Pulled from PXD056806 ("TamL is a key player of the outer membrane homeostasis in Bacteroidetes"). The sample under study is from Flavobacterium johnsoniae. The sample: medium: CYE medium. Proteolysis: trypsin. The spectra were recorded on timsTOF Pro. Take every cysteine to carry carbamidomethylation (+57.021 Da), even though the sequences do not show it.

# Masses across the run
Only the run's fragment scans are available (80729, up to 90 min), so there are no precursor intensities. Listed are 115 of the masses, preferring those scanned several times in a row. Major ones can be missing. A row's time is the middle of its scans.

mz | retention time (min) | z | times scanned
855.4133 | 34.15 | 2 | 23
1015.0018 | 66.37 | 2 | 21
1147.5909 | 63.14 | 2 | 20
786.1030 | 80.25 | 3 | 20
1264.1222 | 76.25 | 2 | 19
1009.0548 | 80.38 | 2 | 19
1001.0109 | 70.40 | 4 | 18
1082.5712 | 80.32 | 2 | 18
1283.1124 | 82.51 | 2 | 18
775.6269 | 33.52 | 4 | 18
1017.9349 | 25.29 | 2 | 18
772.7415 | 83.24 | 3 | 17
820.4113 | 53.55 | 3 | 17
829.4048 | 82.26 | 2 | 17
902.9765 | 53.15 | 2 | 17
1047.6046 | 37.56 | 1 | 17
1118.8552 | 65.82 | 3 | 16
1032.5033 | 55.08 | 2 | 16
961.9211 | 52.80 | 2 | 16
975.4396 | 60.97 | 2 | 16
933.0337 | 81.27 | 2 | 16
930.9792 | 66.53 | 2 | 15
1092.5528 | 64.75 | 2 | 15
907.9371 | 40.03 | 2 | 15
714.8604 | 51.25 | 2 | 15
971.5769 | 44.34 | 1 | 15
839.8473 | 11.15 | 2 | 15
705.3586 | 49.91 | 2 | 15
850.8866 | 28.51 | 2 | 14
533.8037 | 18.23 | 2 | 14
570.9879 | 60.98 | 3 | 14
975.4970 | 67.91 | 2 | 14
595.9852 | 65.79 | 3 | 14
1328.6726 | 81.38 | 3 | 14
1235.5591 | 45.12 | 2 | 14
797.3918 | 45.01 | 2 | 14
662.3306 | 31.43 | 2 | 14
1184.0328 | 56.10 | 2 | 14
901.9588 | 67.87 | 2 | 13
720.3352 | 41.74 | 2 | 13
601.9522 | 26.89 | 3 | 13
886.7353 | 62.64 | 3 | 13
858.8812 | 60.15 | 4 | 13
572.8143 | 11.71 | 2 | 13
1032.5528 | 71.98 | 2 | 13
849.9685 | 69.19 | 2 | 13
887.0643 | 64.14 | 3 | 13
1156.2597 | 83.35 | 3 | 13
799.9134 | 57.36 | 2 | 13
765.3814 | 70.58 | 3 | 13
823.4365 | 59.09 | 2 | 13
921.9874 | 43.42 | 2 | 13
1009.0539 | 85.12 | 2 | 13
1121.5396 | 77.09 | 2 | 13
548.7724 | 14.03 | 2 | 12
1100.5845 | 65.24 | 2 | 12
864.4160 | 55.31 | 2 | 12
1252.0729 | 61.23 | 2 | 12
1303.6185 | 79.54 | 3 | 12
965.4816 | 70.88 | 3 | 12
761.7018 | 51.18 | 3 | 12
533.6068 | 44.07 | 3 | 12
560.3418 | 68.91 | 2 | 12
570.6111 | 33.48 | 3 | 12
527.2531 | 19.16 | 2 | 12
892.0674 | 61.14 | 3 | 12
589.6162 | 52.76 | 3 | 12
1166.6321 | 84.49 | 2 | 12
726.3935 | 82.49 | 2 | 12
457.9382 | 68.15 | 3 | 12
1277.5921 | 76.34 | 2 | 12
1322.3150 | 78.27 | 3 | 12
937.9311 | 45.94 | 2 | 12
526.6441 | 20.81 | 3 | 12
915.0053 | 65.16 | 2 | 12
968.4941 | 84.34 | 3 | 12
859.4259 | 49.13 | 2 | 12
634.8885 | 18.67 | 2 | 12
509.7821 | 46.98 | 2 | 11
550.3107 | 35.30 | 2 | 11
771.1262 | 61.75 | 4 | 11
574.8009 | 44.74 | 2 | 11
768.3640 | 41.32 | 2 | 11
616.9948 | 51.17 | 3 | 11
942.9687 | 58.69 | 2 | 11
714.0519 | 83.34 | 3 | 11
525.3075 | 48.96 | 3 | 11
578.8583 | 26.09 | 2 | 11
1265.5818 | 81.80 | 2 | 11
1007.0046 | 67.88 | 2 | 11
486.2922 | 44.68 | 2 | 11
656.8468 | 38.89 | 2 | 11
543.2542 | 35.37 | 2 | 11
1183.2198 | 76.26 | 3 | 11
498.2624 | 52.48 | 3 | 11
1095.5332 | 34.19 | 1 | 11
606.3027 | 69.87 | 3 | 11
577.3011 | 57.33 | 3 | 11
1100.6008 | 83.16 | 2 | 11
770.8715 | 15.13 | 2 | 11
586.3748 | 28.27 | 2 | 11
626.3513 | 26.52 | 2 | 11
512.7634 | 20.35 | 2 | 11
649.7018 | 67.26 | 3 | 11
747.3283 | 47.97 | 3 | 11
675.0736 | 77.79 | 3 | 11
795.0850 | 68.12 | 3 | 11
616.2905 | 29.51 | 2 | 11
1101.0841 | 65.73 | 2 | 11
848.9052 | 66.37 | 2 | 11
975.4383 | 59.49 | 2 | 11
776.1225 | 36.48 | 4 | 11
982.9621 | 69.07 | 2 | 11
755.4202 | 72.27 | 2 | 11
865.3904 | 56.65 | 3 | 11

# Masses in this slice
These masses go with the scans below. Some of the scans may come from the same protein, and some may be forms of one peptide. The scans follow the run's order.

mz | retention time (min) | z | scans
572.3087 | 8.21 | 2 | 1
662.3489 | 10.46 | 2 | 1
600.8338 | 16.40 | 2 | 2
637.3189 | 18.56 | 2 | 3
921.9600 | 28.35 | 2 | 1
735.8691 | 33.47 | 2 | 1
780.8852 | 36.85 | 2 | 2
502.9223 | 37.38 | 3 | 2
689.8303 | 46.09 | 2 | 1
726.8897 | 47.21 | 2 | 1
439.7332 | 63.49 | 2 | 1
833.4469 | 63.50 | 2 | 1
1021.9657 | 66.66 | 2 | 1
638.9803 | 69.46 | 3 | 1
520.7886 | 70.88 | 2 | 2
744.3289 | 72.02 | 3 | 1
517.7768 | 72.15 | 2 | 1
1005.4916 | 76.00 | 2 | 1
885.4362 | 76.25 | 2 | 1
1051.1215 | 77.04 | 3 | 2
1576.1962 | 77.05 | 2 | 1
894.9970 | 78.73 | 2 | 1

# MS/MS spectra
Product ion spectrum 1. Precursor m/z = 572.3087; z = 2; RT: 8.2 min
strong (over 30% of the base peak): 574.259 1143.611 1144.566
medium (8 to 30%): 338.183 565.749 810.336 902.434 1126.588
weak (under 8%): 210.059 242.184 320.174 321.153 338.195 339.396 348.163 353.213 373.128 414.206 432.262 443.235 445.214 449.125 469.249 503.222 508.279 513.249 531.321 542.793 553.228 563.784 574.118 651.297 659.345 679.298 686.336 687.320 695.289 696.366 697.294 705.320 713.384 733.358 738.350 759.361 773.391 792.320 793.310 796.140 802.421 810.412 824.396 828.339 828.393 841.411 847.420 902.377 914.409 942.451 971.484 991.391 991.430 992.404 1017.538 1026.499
Best match: KIENEVQQR
Conf.: 90%
Source protein: UPF0056 membrane protein (SAMN05444388_103354, A0A1M7DAA4)
Assigned peaks: precursor = 1143.611 | y7 = 902.434 | y6 = 773.391 | y5 = 659.345 | y3-NH3 = 414.206 | b2 = 242.184 | b6 = 713.384

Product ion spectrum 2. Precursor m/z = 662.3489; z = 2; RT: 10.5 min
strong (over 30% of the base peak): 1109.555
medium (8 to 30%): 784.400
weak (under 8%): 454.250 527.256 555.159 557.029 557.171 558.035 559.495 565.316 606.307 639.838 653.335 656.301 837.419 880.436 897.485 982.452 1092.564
Best match: ITPDLKEHNEK
Conf.: 99%
Source protein: Uncharacterized protein (SAMN05444388_102208, A0A1M5IQ77)
Assigned peaks: y9 = 1109.555 | y6 = 784.400 | precursor-H2O++ = 653.335 | y5 = 656.301 | y7-NH3 = 880.436 | y4 = 527.256 | y7 = 897.485

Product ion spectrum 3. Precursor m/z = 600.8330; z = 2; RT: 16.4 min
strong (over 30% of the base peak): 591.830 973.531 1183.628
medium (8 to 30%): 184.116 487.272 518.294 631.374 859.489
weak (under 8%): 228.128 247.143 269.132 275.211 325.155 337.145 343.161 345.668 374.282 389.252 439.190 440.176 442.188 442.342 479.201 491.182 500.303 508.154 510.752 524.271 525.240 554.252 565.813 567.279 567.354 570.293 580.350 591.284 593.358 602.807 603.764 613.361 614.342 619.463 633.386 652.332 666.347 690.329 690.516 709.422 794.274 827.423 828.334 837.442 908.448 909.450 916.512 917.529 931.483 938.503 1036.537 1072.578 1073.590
Best match: QVGGDIIENKK
Conf.: 99%
Source protein: Geranylgeranyl diphosphate synthase, type II (SAMN05444388_101687, A0A1M5H3G1)
Assigned peaks: precursor-H2O++ = 591.830 | y9 = 973.531 | y9++ = 487.272 | y5 = 631.374 | y7 = 859.489 | y4 = 518.294 | b4-NH3 = 325.155 | y3 = 389.252 | b6 = 570.293 | b10-H2O = 1036.537 | y5-NH3 = 614.342 | b5-NH3 = 440.176 | y2 = 275.211 | int. GGDI = 343.161 | y5-H2O = 613.361 | y8 = 916.512 | b5-H2O = 439.190 | b9-H2O = 908.448 | b7-NH3 = 666.347

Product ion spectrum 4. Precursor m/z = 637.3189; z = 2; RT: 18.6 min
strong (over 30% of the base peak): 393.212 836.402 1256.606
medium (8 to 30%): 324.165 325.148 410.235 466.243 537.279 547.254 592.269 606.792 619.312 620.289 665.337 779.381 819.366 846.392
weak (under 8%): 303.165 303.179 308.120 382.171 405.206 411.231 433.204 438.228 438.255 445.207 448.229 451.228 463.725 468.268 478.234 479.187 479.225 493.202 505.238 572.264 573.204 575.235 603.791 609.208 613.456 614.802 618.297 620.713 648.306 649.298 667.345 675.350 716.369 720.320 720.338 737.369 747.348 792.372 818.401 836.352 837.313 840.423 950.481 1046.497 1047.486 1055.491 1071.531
Best match: LNN(-17.03)IGNQAYQR
Conf.: 40%
Other possibilities: LN(-17.03)NIGNQAYQR (prob. 35%); other (prob. 25%)
Source protein: TonB-dependent receptor (Fjoh_2248, A5FHN6), if the peptide is right
Assigned peaks, taking the likeliest candidate: y7 = 836.402 | y3 = 466.243 | y5 = 665.337 | y7-NH3 = 819.366 | y4 = 537.279 | b3 = 325.148 | y6 = 779.381 | b6-NH3 = 592.269 | b7-NH3 = 720.338 | b3-NH3 = 308.120 | b4 = 438.228 | b5-NH3 = 478.234 | int. NN(-17.03)IG = 382.171 | b7 = 737.369 | y10-NH3++ = 572.264 | y5-NH3 = 648.306 | y9 = 1046.497 | y2 = 303.179 | y3-H2O = 448.229

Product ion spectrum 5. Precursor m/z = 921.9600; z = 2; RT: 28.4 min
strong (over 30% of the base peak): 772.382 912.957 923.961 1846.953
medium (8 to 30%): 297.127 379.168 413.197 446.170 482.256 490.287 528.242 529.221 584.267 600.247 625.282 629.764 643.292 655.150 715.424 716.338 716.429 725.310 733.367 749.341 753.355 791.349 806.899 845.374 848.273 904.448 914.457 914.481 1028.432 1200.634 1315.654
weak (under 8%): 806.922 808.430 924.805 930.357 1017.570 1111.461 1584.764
Best match: ETPSLDDAGNQPKETIK
Conf.: 90%
Source protein: TonB-dependent receptor (Fjoh_2248, A5FHN6)
Assigned peaks: precursor-H2O++ = 912.957 | y12 = 1315.654 | y11 = 1200.634 | y6 = 715.424 | y4 = 490.287 | b6 = 643.292 | b6-H2O = 625.282 | b11-NH3 = 1111.461 | y15++ = 806.922

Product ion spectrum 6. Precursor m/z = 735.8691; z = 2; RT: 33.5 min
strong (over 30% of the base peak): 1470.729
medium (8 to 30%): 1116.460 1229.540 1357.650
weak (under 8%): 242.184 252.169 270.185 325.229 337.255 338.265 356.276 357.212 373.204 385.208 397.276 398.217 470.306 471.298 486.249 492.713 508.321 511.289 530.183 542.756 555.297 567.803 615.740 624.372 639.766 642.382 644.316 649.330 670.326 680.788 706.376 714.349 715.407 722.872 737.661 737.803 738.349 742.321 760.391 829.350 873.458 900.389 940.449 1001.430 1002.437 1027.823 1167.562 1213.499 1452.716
Best match: IKIDTASGSYMER
Conf.: 99%
Source protein: Elongation factor P (efp, A5FFT9)
Assigned peaks: precursor = 1470.729 | y10 = 1116.460 | y11 = 1229.540 | y12 = 1357.650 | y7 = 829.350 | y6 = 742.321 | b6 = 642.382 | y8 = 900.389 | b3-H2O = 337.255 | y9-NH3++ = 492.713 | y12-H2O++ = 670.326 | y9 isotope = 1002.437 | b2 = 242.184 | y9 = 1001.430 | int. KID = 357.212 | b8-NH3++ = 385.208 | b6-H2O = 624.372 | b4 = 470.306 | b9 = 873.458 | b11 = 1167.562

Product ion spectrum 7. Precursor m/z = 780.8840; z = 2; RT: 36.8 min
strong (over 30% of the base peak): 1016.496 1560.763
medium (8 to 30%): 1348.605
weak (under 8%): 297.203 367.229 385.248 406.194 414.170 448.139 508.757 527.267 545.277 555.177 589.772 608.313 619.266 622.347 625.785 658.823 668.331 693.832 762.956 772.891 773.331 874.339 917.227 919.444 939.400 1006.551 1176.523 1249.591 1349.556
Best match: IVTACPHCFNTLK
Conf.: 90%
Source protein: Cysteine-rich domain-containing protein (SAMN05444388_10252, A0A1M5IDL9)
Assigned peaks: precursor = 1560.763 | y8 = 1016.496 | y11 = 1348.605 | b5 = 545.277 | y8++ = 508.757 | b8 = 939.400 | y7 = 919.444 | y9 = 1176.523 | b5-H2O = 527.267 | b4-H2O = 367.229 | int. CPHC = 555.177 | y5 = 622.347 | b4 = 385.248

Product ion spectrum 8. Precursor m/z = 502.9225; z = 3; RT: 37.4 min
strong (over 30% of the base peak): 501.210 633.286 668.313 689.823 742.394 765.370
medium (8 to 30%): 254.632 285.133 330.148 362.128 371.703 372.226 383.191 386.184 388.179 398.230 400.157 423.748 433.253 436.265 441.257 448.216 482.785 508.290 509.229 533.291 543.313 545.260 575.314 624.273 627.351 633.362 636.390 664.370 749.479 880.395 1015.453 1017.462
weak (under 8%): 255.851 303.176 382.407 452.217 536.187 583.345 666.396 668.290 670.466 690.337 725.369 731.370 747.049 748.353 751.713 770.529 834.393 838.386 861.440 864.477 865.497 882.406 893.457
Best match: KITFHDPCYLGR
Conf.: 99%
Source protein: Cysteine-rich domain-containing protein (SAMN05444388_10252, A0A1M5IDL9)
Assigned peaks: y6 = 765.370 | y10++ = 633.286 | b6 = 742.394 | y5 = 668.313 | int. TFHD = 501.210 | y11++ = 689.823 | int. FH = 285.133 | y8 = 1017.462 | y6++ = 383.191 | y4 = 508.290 | int. FHD = 400.157 | y7 = 880.395 | y8++ = 509.229 | b6++ = 371.703 | int. TFH = 386.184 | y10-H2O++ = 624.273 | b5 = 627.351 | b6-NH3 = 725.369 | y6-NH3 = 748.353

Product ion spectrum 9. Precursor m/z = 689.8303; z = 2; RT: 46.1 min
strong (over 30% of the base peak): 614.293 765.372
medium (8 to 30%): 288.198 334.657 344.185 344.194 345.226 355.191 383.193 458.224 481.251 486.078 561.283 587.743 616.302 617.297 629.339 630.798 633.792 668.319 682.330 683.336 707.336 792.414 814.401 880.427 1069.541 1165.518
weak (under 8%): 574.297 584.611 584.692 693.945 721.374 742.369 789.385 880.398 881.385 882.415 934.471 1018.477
Against scan 8, this peptide measures about 128.10 Da lighter. Recurring here: that scan's y5, y6, y6++ and y7. Shifted by that mass: that scan's b6 to 614.293 (b5 here).
Best match: ITFHDPCYLGR
Conf.: 90%
Source protein: Cysteine-rich domain-containing protein (SAMN05444388_10252, A0A1M5IDL9)
Assigned peaks: y6 = 765.372 | b5 = 614.293 | y6++ = 383.193 | b4-H2O = 481.251 | y5 = 668.319 | b3-H2O = 344.194 | y3 = 345.226 | y7 = 880.398

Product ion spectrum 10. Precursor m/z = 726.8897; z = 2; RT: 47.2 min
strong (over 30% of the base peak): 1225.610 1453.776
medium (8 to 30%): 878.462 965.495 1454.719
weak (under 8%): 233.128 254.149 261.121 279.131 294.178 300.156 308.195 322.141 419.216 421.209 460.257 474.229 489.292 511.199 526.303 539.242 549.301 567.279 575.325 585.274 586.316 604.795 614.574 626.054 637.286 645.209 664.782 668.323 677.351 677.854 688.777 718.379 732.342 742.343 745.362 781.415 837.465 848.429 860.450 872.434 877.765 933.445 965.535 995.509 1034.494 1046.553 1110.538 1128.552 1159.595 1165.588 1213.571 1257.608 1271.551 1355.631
Best match: VKPYSPTISDAFK
Conf.: 99%
Source protein: TonB-dependent receptor (Fjoh_2248, A5FHN6)
Assigned peaks: y11 = 1225.610 | y9 = 965.495 | y8 = 878.462 | y10 = 1128.552 | int. PY = 261.121 | b3-NH3 = 308.195 | precursor-NH3++ = 718.379 | y5 = 567.279 | b5 = 575.325 | int. PY-CO = 233.128 | y11-NH3++ = 604.795 | b11 = 1159.595 | y7 = 781.415 | y8-H2O = 860.450 | y2 = 294.178 | y12++ = 677.351 | y10-H2O = 1110.538

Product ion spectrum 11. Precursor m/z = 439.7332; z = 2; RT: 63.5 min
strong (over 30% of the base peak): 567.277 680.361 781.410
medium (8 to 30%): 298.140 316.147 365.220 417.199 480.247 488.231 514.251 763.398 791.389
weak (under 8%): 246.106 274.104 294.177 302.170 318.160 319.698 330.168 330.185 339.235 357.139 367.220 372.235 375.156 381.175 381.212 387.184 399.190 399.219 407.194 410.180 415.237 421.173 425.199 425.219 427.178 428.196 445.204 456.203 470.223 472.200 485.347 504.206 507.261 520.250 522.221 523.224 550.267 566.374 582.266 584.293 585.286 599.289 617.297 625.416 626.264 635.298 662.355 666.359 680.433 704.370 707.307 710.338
Relative to scan 10, the neutral mass is about 574.31 Da lighter. The peaks in common include scan 10's y2, y5 and y7. Moved by the same mass: that scan's b11 to 585.286 (b6 here).
Best match: PTISDAFK
Conf.: 99%
Source protein: TonB-dependent receptor (Fjoh_2248, A5FHN6)
Assigned peaks: y7 = 781.410 | y6 = 680.361 | y5 = 567.277 | b5 = 514.251 | y7-H2O = 763.398 | y3 = 365.220 | int. TISD = 417.199 | y4 = 480.247 | int. ISD-H2O = 298.140 | int. ISD = 316.147 | int. SDAF = 421.173 | y2 = 294.177 | int. SDA = 274.104 | b6 = 585.286 | b4-H2O = 381.212 | int. TIS = 302.170 | int. ISDA = 387.184 | b4 = 399.219 | y6-H2O = 662.355

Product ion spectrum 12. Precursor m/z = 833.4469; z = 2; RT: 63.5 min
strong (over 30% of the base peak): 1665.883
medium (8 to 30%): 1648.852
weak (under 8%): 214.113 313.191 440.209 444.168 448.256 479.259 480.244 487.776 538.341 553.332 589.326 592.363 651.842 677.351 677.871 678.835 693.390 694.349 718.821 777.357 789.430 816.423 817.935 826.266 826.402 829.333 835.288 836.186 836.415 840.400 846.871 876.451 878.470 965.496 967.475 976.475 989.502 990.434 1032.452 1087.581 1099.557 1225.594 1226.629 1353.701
Compared with scan 10, this peptide measures about 213.11 Da heavier. Shared peaks include that scan's y8, y9, y11 and y12++.
Best match: NVVKPYSPTISDAFK
Conf.: 75%
Other possibilities: other (prob. 25%)
Source protein: TonB-dependent receptor (Fjoh_2248, A5FHN6), if the peptide is right
Assigned peaks: precursor = 1665.883 | y11 = 1225.594 | b3 = 313.191 | y8 = 878.470 | y4 = 480.244 | y12 = 1353.701 | y9 = 965.496 | y12++ = 677.351 | b5 = 538.341

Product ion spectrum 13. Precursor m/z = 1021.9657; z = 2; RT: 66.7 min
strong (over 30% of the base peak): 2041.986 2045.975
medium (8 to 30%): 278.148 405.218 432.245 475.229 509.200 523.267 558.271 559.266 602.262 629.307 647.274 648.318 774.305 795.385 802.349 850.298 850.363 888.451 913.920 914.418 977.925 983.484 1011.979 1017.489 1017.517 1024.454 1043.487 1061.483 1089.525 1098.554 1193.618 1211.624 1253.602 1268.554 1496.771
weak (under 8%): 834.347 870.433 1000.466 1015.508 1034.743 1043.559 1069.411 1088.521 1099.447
Best match: ESYPEWYAELQESQQR
Conf.: 80%
Other possibilities: other (prob. 20%)
Source protein: Uncharacterized protein (SAMN05444388_102208, A0A1M5IQ77), if the peptide is right
Assigned peaks: y8 = 1017.489 | y14++ isotope = 914.418 | y7 = 888.451 | y5-H2O = 629.307 | b6-H2O = 774.305 | b10 = 1268.554 | y14++ = 913.920 | y7-H2O = 870.433 | y9 = 1088.521 | y8-NH3 = 1000.466

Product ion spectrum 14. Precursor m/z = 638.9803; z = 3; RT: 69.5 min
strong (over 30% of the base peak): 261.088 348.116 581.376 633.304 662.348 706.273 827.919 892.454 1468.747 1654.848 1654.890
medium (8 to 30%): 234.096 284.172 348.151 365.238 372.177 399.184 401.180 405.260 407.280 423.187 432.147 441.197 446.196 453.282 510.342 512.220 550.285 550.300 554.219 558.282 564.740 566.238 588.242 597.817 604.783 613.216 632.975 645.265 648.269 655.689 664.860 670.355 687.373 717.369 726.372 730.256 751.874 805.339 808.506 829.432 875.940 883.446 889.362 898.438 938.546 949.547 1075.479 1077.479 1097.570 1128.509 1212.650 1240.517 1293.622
Best match: MESVEELCENIALIHK
Conf.: 99%
Source protein: ABC-2 type transport system ATP-binding protein (SAMN05444388_102630, A0A1M5JP56)
Assigned peaks: y14 = 1654.848 | y14++ = 827.919 | y15++ = 892.454 | y12 = 1468.747 | y5 = 581.376 | b2 = 261.088 | precursor-NH3+++ = 633.304 | b3 = 348.116 | y7 = 808.506 | precursor-H2O+++ = 632.975 | y11++ = 670.355 | y4 = 510.342 | y12-NH3++ = 726.372 | y15-H2O++ = 883.446 | y9 = 1097.570 | y2 = 284.172 | int. EEL = 372.177

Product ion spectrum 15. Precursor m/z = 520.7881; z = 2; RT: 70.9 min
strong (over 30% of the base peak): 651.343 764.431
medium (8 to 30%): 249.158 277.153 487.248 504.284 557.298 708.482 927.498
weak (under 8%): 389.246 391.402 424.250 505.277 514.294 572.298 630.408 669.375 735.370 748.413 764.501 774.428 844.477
Best match: IYLFDTIR
Conf.: 90%
Source protein: Uncharacterized protein (Fjoh_0923, A5FLG4)
Assigned peaks: y5 = 651.343 | y6 = 764.431 | y7 = 927.498 | a2 = 249.158 | b2 = 277.153 | y4 = 504.284 | y4-NH3 = 487.248 | y3 = 389.246 | b6-H2O = 735.370

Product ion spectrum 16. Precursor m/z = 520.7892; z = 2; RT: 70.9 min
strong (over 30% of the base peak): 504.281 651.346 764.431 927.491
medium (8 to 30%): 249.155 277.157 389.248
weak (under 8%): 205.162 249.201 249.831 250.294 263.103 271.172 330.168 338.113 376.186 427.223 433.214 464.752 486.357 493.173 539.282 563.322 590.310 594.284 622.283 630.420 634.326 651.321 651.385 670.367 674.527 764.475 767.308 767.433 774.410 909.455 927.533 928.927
Same precursor as scan 15 and at about the same time. Recurring here: scan 15's b2, y3, y4, y5, y6 and y7.
Best match: IYLFDTIR
Conf.: 99%
Source protein: Uncharacterized protein (Fjoh_0923, A5FLG4)
Assigned peaks: y6 = 764.431 | y7 = 927.491 | y5 = 651.346 | y4 = 504.281 | b2 = 277.157 | y3 = 389.248 | int. LFD = 376.186 | y2-NH3 = 271.172 | int. FD = 263.103 | int. DTI = 330.168 | b5-H2O = 634.326

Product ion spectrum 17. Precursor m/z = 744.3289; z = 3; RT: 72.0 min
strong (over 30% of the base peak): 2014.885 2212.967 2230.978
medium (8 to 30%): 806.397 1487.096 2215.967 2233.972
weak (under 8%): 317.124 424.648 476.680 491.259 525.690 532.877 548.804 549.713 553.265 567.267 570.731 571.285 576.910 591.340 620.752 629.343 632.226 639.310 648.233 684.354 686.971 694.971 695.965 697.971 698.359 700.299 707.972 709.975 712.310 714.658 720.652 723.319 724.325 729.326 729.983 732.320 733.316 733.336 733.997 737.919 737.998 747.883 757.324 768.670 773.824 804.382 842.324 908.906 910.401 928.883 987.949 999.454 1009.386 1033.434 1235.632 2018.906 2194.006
Best match: no peptide assigned

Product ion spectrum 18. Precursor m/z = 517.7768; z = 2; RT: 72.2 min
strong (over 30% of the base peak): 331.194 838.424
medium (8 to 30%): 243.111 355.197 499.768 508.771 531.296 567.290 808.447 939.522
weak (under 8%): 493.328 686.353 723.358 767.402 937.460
Best match: PVASTFTPSK
Conf.: 80%
Other possibilities: other (prob. 20%)
Source protein: TonB-dependent receptor (Fjoh_2248, A5FHN6), if the peptide is right
Assigned peaks: y3 = 331.194 | y8 = 838.424 | b4 = 355.197 | precursor-H2O++ = 508.771 | b7-H2O = 686.353 | y7 = 767.402

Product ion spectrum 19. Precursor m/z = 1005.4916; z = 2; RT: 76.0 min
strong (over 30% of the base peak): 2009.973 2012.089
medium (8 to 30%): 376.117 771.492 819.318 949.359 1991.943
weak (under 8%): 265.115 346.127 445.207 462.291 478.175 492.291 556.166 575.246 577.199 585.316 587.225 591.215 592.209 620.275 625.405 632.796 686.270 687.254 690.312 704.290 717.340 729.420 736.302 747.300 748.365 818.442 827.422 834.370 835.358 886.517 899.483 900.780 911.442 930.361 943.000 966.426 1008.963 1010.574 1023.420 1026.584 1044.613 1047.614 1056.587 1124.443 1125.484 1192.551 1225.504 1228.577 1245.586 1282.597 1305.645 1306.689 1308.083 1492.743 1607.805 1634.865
Best match: DMQ(+0.98)TNLDFGTDPVITTLK
Conf.: 95%
Source protein: TonB-dependent receptor (Fjoh_2248, A5FHN6)
Assigned peaks: precursor = 2009.973 | b3 = 376.117 | b8-NH3 = 949.359 | y7 = 771.492 | b7 = 819.318 | y8 = 886.517 | y12 = 1306.689 | b9 = 1023.420 | y4 = 462.291 | y15 = 1634.865 | b6-NH3 = 687.254 | y10 = 1044.613 | y10-H2O = 1026.584 | b6-H2O = 686.270 | b5 = 591.215 | b10 = 1124.443 | b6 = 704.290

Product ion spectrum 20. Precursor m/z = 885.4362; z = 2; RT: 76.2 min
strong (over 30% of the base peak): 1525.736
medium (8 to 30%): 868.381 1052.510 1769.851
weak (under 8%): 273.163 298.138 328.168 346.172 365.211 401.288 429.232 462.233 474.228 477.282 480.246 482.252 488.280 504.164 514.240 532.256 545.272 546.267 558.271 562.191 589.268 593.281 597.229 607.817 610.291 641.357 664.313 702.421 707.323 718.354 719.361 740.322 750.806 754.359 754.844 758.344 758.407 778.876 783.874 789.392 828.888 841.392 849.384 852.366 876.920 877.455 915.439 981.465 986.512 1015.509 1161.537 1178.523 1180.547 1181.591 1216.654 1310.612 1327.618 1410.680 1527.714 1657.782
Best match: IMPTFQALQMEDFAK
Conf.: 99%
Source protein: Uncharacterized protein (Fjoh_0923, A5FLG4)
Assigned peaks: y13 = 1525.736 | y7 = 868.381 | precursor = 1769.851 | y9 = 1052.510 | y8 = 981.465 | y14++ = 828.888 | b7 = 789.392 | y11 = 1327.618 | y13-NH3++ = 754.844 | y13-H2O++ = 754.359 | y6 = 740.322 | y4 = 480.246 | y3 = 365.211 | int. PTFQA = 545.272 | y12-H2O = 1410.680 | y10 = 1180.547 | b6 = 718.354 | precursor-NH3++ = 876.920 | int. PTF = 346.172 | y11-NH3 = 1310.612 | y4-H2O = 462.233 | y11++ = 664.313

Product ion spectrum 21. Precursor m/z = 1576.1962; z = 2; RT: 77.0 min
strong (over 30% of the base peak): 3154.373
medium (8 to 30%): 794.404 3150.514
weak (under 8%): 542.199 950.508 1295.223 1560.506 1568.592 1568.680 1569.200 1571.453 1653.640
Best match: SNDYTEDFSNQNYAFGNSFGVVYEDIR
Conf.: 60%
Other possibilities: other (prob. 40%)
Source protein: TonB-dependent receptor (Fjoh_2248, A5FHN6), if the peptide is right
Assigned peaks: y6 = 794.404 | y8 = 950.508

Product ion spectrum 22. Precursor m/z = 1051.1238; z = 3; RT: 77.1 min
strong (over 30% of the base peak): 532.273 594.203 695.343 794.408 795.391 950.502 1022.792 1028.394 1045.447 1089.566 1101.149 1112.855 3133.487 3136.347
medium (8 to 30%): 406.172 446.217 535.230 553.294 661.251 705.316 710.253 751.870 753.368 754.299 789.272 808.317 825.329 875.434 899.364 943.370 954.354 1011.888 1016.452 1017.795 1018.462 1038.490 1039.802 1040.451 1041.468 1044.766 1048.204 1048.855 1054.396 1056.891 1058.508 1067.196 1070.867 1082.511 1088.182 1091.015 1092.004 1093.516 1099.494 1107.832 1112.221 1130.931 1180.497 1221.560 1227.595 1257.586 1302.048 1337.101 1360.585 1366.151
Best match: SNDYTEDFSNQNYAFGNSFGVVYEDIR
Conf.: 60%
Other possibilities: other (prob. 40%)
Source protein: TonB-dependent receptor (Fjoh_2248, A5FHN6), if the peptide is right
Assigned peaks: y8 = 950.502 | y5 = 695.343 | y6 = 794.408 | y4 = 532.273 | precursor-NH3+++ = 1045.447 | y13++ = 751.870 | int. QNY = 406.172 | b6 = 710.253 | b8-H2O = 954.354 | y21++ = 1221.560 | y18-NH3++ = 1038.490

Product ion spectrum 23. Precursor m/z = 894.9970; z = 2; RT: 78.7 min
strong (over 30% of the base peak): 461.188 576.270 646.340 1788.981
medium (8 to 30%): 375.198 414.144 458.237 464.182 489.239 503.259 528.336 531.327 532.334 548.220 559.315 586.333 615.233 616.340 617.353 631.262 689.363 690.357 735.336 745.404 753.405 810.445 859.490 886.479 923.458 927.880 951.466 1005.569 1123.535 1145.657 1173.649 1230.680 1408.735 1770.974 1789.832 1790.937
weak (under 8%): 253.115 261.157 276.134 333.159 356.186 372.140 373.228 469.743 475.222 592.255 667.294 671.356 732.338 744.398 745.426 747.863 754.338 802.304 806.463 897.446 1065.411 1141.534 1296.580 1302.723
Best match: GIIFGAGPAFLVPTATEK
Conf.: 90%
Source protein: Transporter (SAMN05444388_101797, A0A1M5HC84)
Assigned peaks: y6 = 646.340 | precursor = 1788.981 | y11 = 1173.649 | y7 = 745.404 | y15++ = 753.405 | y12 = 1230.680 | precursor-NH3++ = 886.479 | y9 = 1005.569 | b6 = 559.315 | a6 = 531.327 | b7 = 616.340 | int. FGA = 276.134 | y15-H2O++ = 744.398 | y14-NH3++ = 671.356

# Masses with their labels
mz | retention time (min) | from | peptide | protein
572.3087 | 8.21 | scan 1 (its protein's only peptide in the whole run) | KIENEVQQR | UPF0056 membrane protein (A0A1M7DAA4) (rests on one peptide)
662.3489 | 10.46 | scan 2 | ITPDLKEHNEK | Uncharacterized protein (A0A1M5IQ77)
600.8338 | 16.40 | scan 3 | QVGGDIIENKK | Geranylgeranyl diphosphate synthase, type II (A0A1M5H3G1)
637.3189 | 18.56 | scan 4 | LNN(-17.03)IGNQAYQR (only a guess) | TonB-dependent receptor (A5FHN6), if the peptide is right
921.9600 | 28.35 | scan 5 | ETPSLDDAGNQPKETIK | TonB-dependent receptor (A5FHN6)
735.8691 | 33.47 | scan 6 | IKIDTASGSYMER | efp
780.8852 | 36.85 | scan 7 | IVTACPHCFNTLK | Cysteine-rich domain-containing protein (A0A1M5IDL9)
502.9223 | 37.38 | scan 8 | KITFHDPCYLGR | Cysteine-rich domain-containing protein (A0A1M5IDL9)
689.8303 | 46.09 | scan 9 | ITFHDPCYLGR | Cysteine-rich domain-containing protein (A0A1M5IDL9)
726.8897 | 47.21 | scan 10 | VKPYSPTISDAFK | TonB-dependent receptor (A5FHN6)
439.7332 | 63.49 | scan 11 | PTISDAFK | TonB-dependent receptor (A5FHN6)
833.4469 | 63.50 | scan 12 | NVVKPYSPTISDAFK (uncertain) | TonB-dependent receptor (A5FHN6), if the peptide is right
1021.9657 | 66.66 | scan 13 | ESYPEWYAELQESQQR (uncertain) | Uncharacterized protein (A0A1M5IQ77), if the peptide is right
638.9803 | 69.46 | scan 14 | MESVEELCENIALIHK | ABC-2 type transport system ATP-binding protein (A0A1M5JP56)
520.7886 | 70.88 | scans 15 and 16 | IYLFDTIR | Uncharacterized protein (A5FLG4)
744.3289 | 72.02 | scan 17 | unlabelled | -
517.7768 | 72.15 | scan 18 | PVASTFTPSK (uncertain) | TonB-dependent receptor (A5FHN6), if the peptide is right
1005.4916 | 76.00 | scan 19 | DMQ(+0.98)TNLDFGTDPVITTLK | TonB-dependent receptor (A5FHN6)
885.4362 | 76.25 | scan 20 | IMPTFQALQMEDFAK | Uncharacterized protein (A5FLG4)
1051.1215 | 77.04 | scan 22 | SNDYTEDFSNQNYAFGNSFGVVYEDIR (uncertain) | TonB-dependent receptor (A5FHN6), if the peptide is right
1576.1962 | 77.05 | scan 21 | SNDYTEDFSNQNYAFGNSFGVVYEDIR (uncertain) | TonB-dependent receptor (A5FHN6), if the peptide is right
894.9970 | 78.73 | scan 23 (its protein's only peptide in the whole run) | GIIFGAGPAFLVPTATEK | Transporter (A0A1M5HC84) (rests on one peptide)

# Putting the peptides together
- Scans 5, 10, 11 and 19: 4 peptides of TonB-dependent receptor (Fjoh_2248, A5FHN6). These scans cover residues 39-51, 54-70 and 514-531 of its 585 residues. Scans 4, 12, 18, 21 and 22 may belong here too.
- Scans 7, 8 and 9: 3 peptides of Cysteine-rich domain-containing protein (SAMN05444388_10252, A0A1M5IDL9). These scans cover residues 96-108 and 147-158 of its 263 residues.
- Scans 15, 16 and 20: 2 peptides of Uncharacterized protein (Fjoh_0923, A5FLG4). These scans cover residues 120-127 and 173-187 of its 216 residues.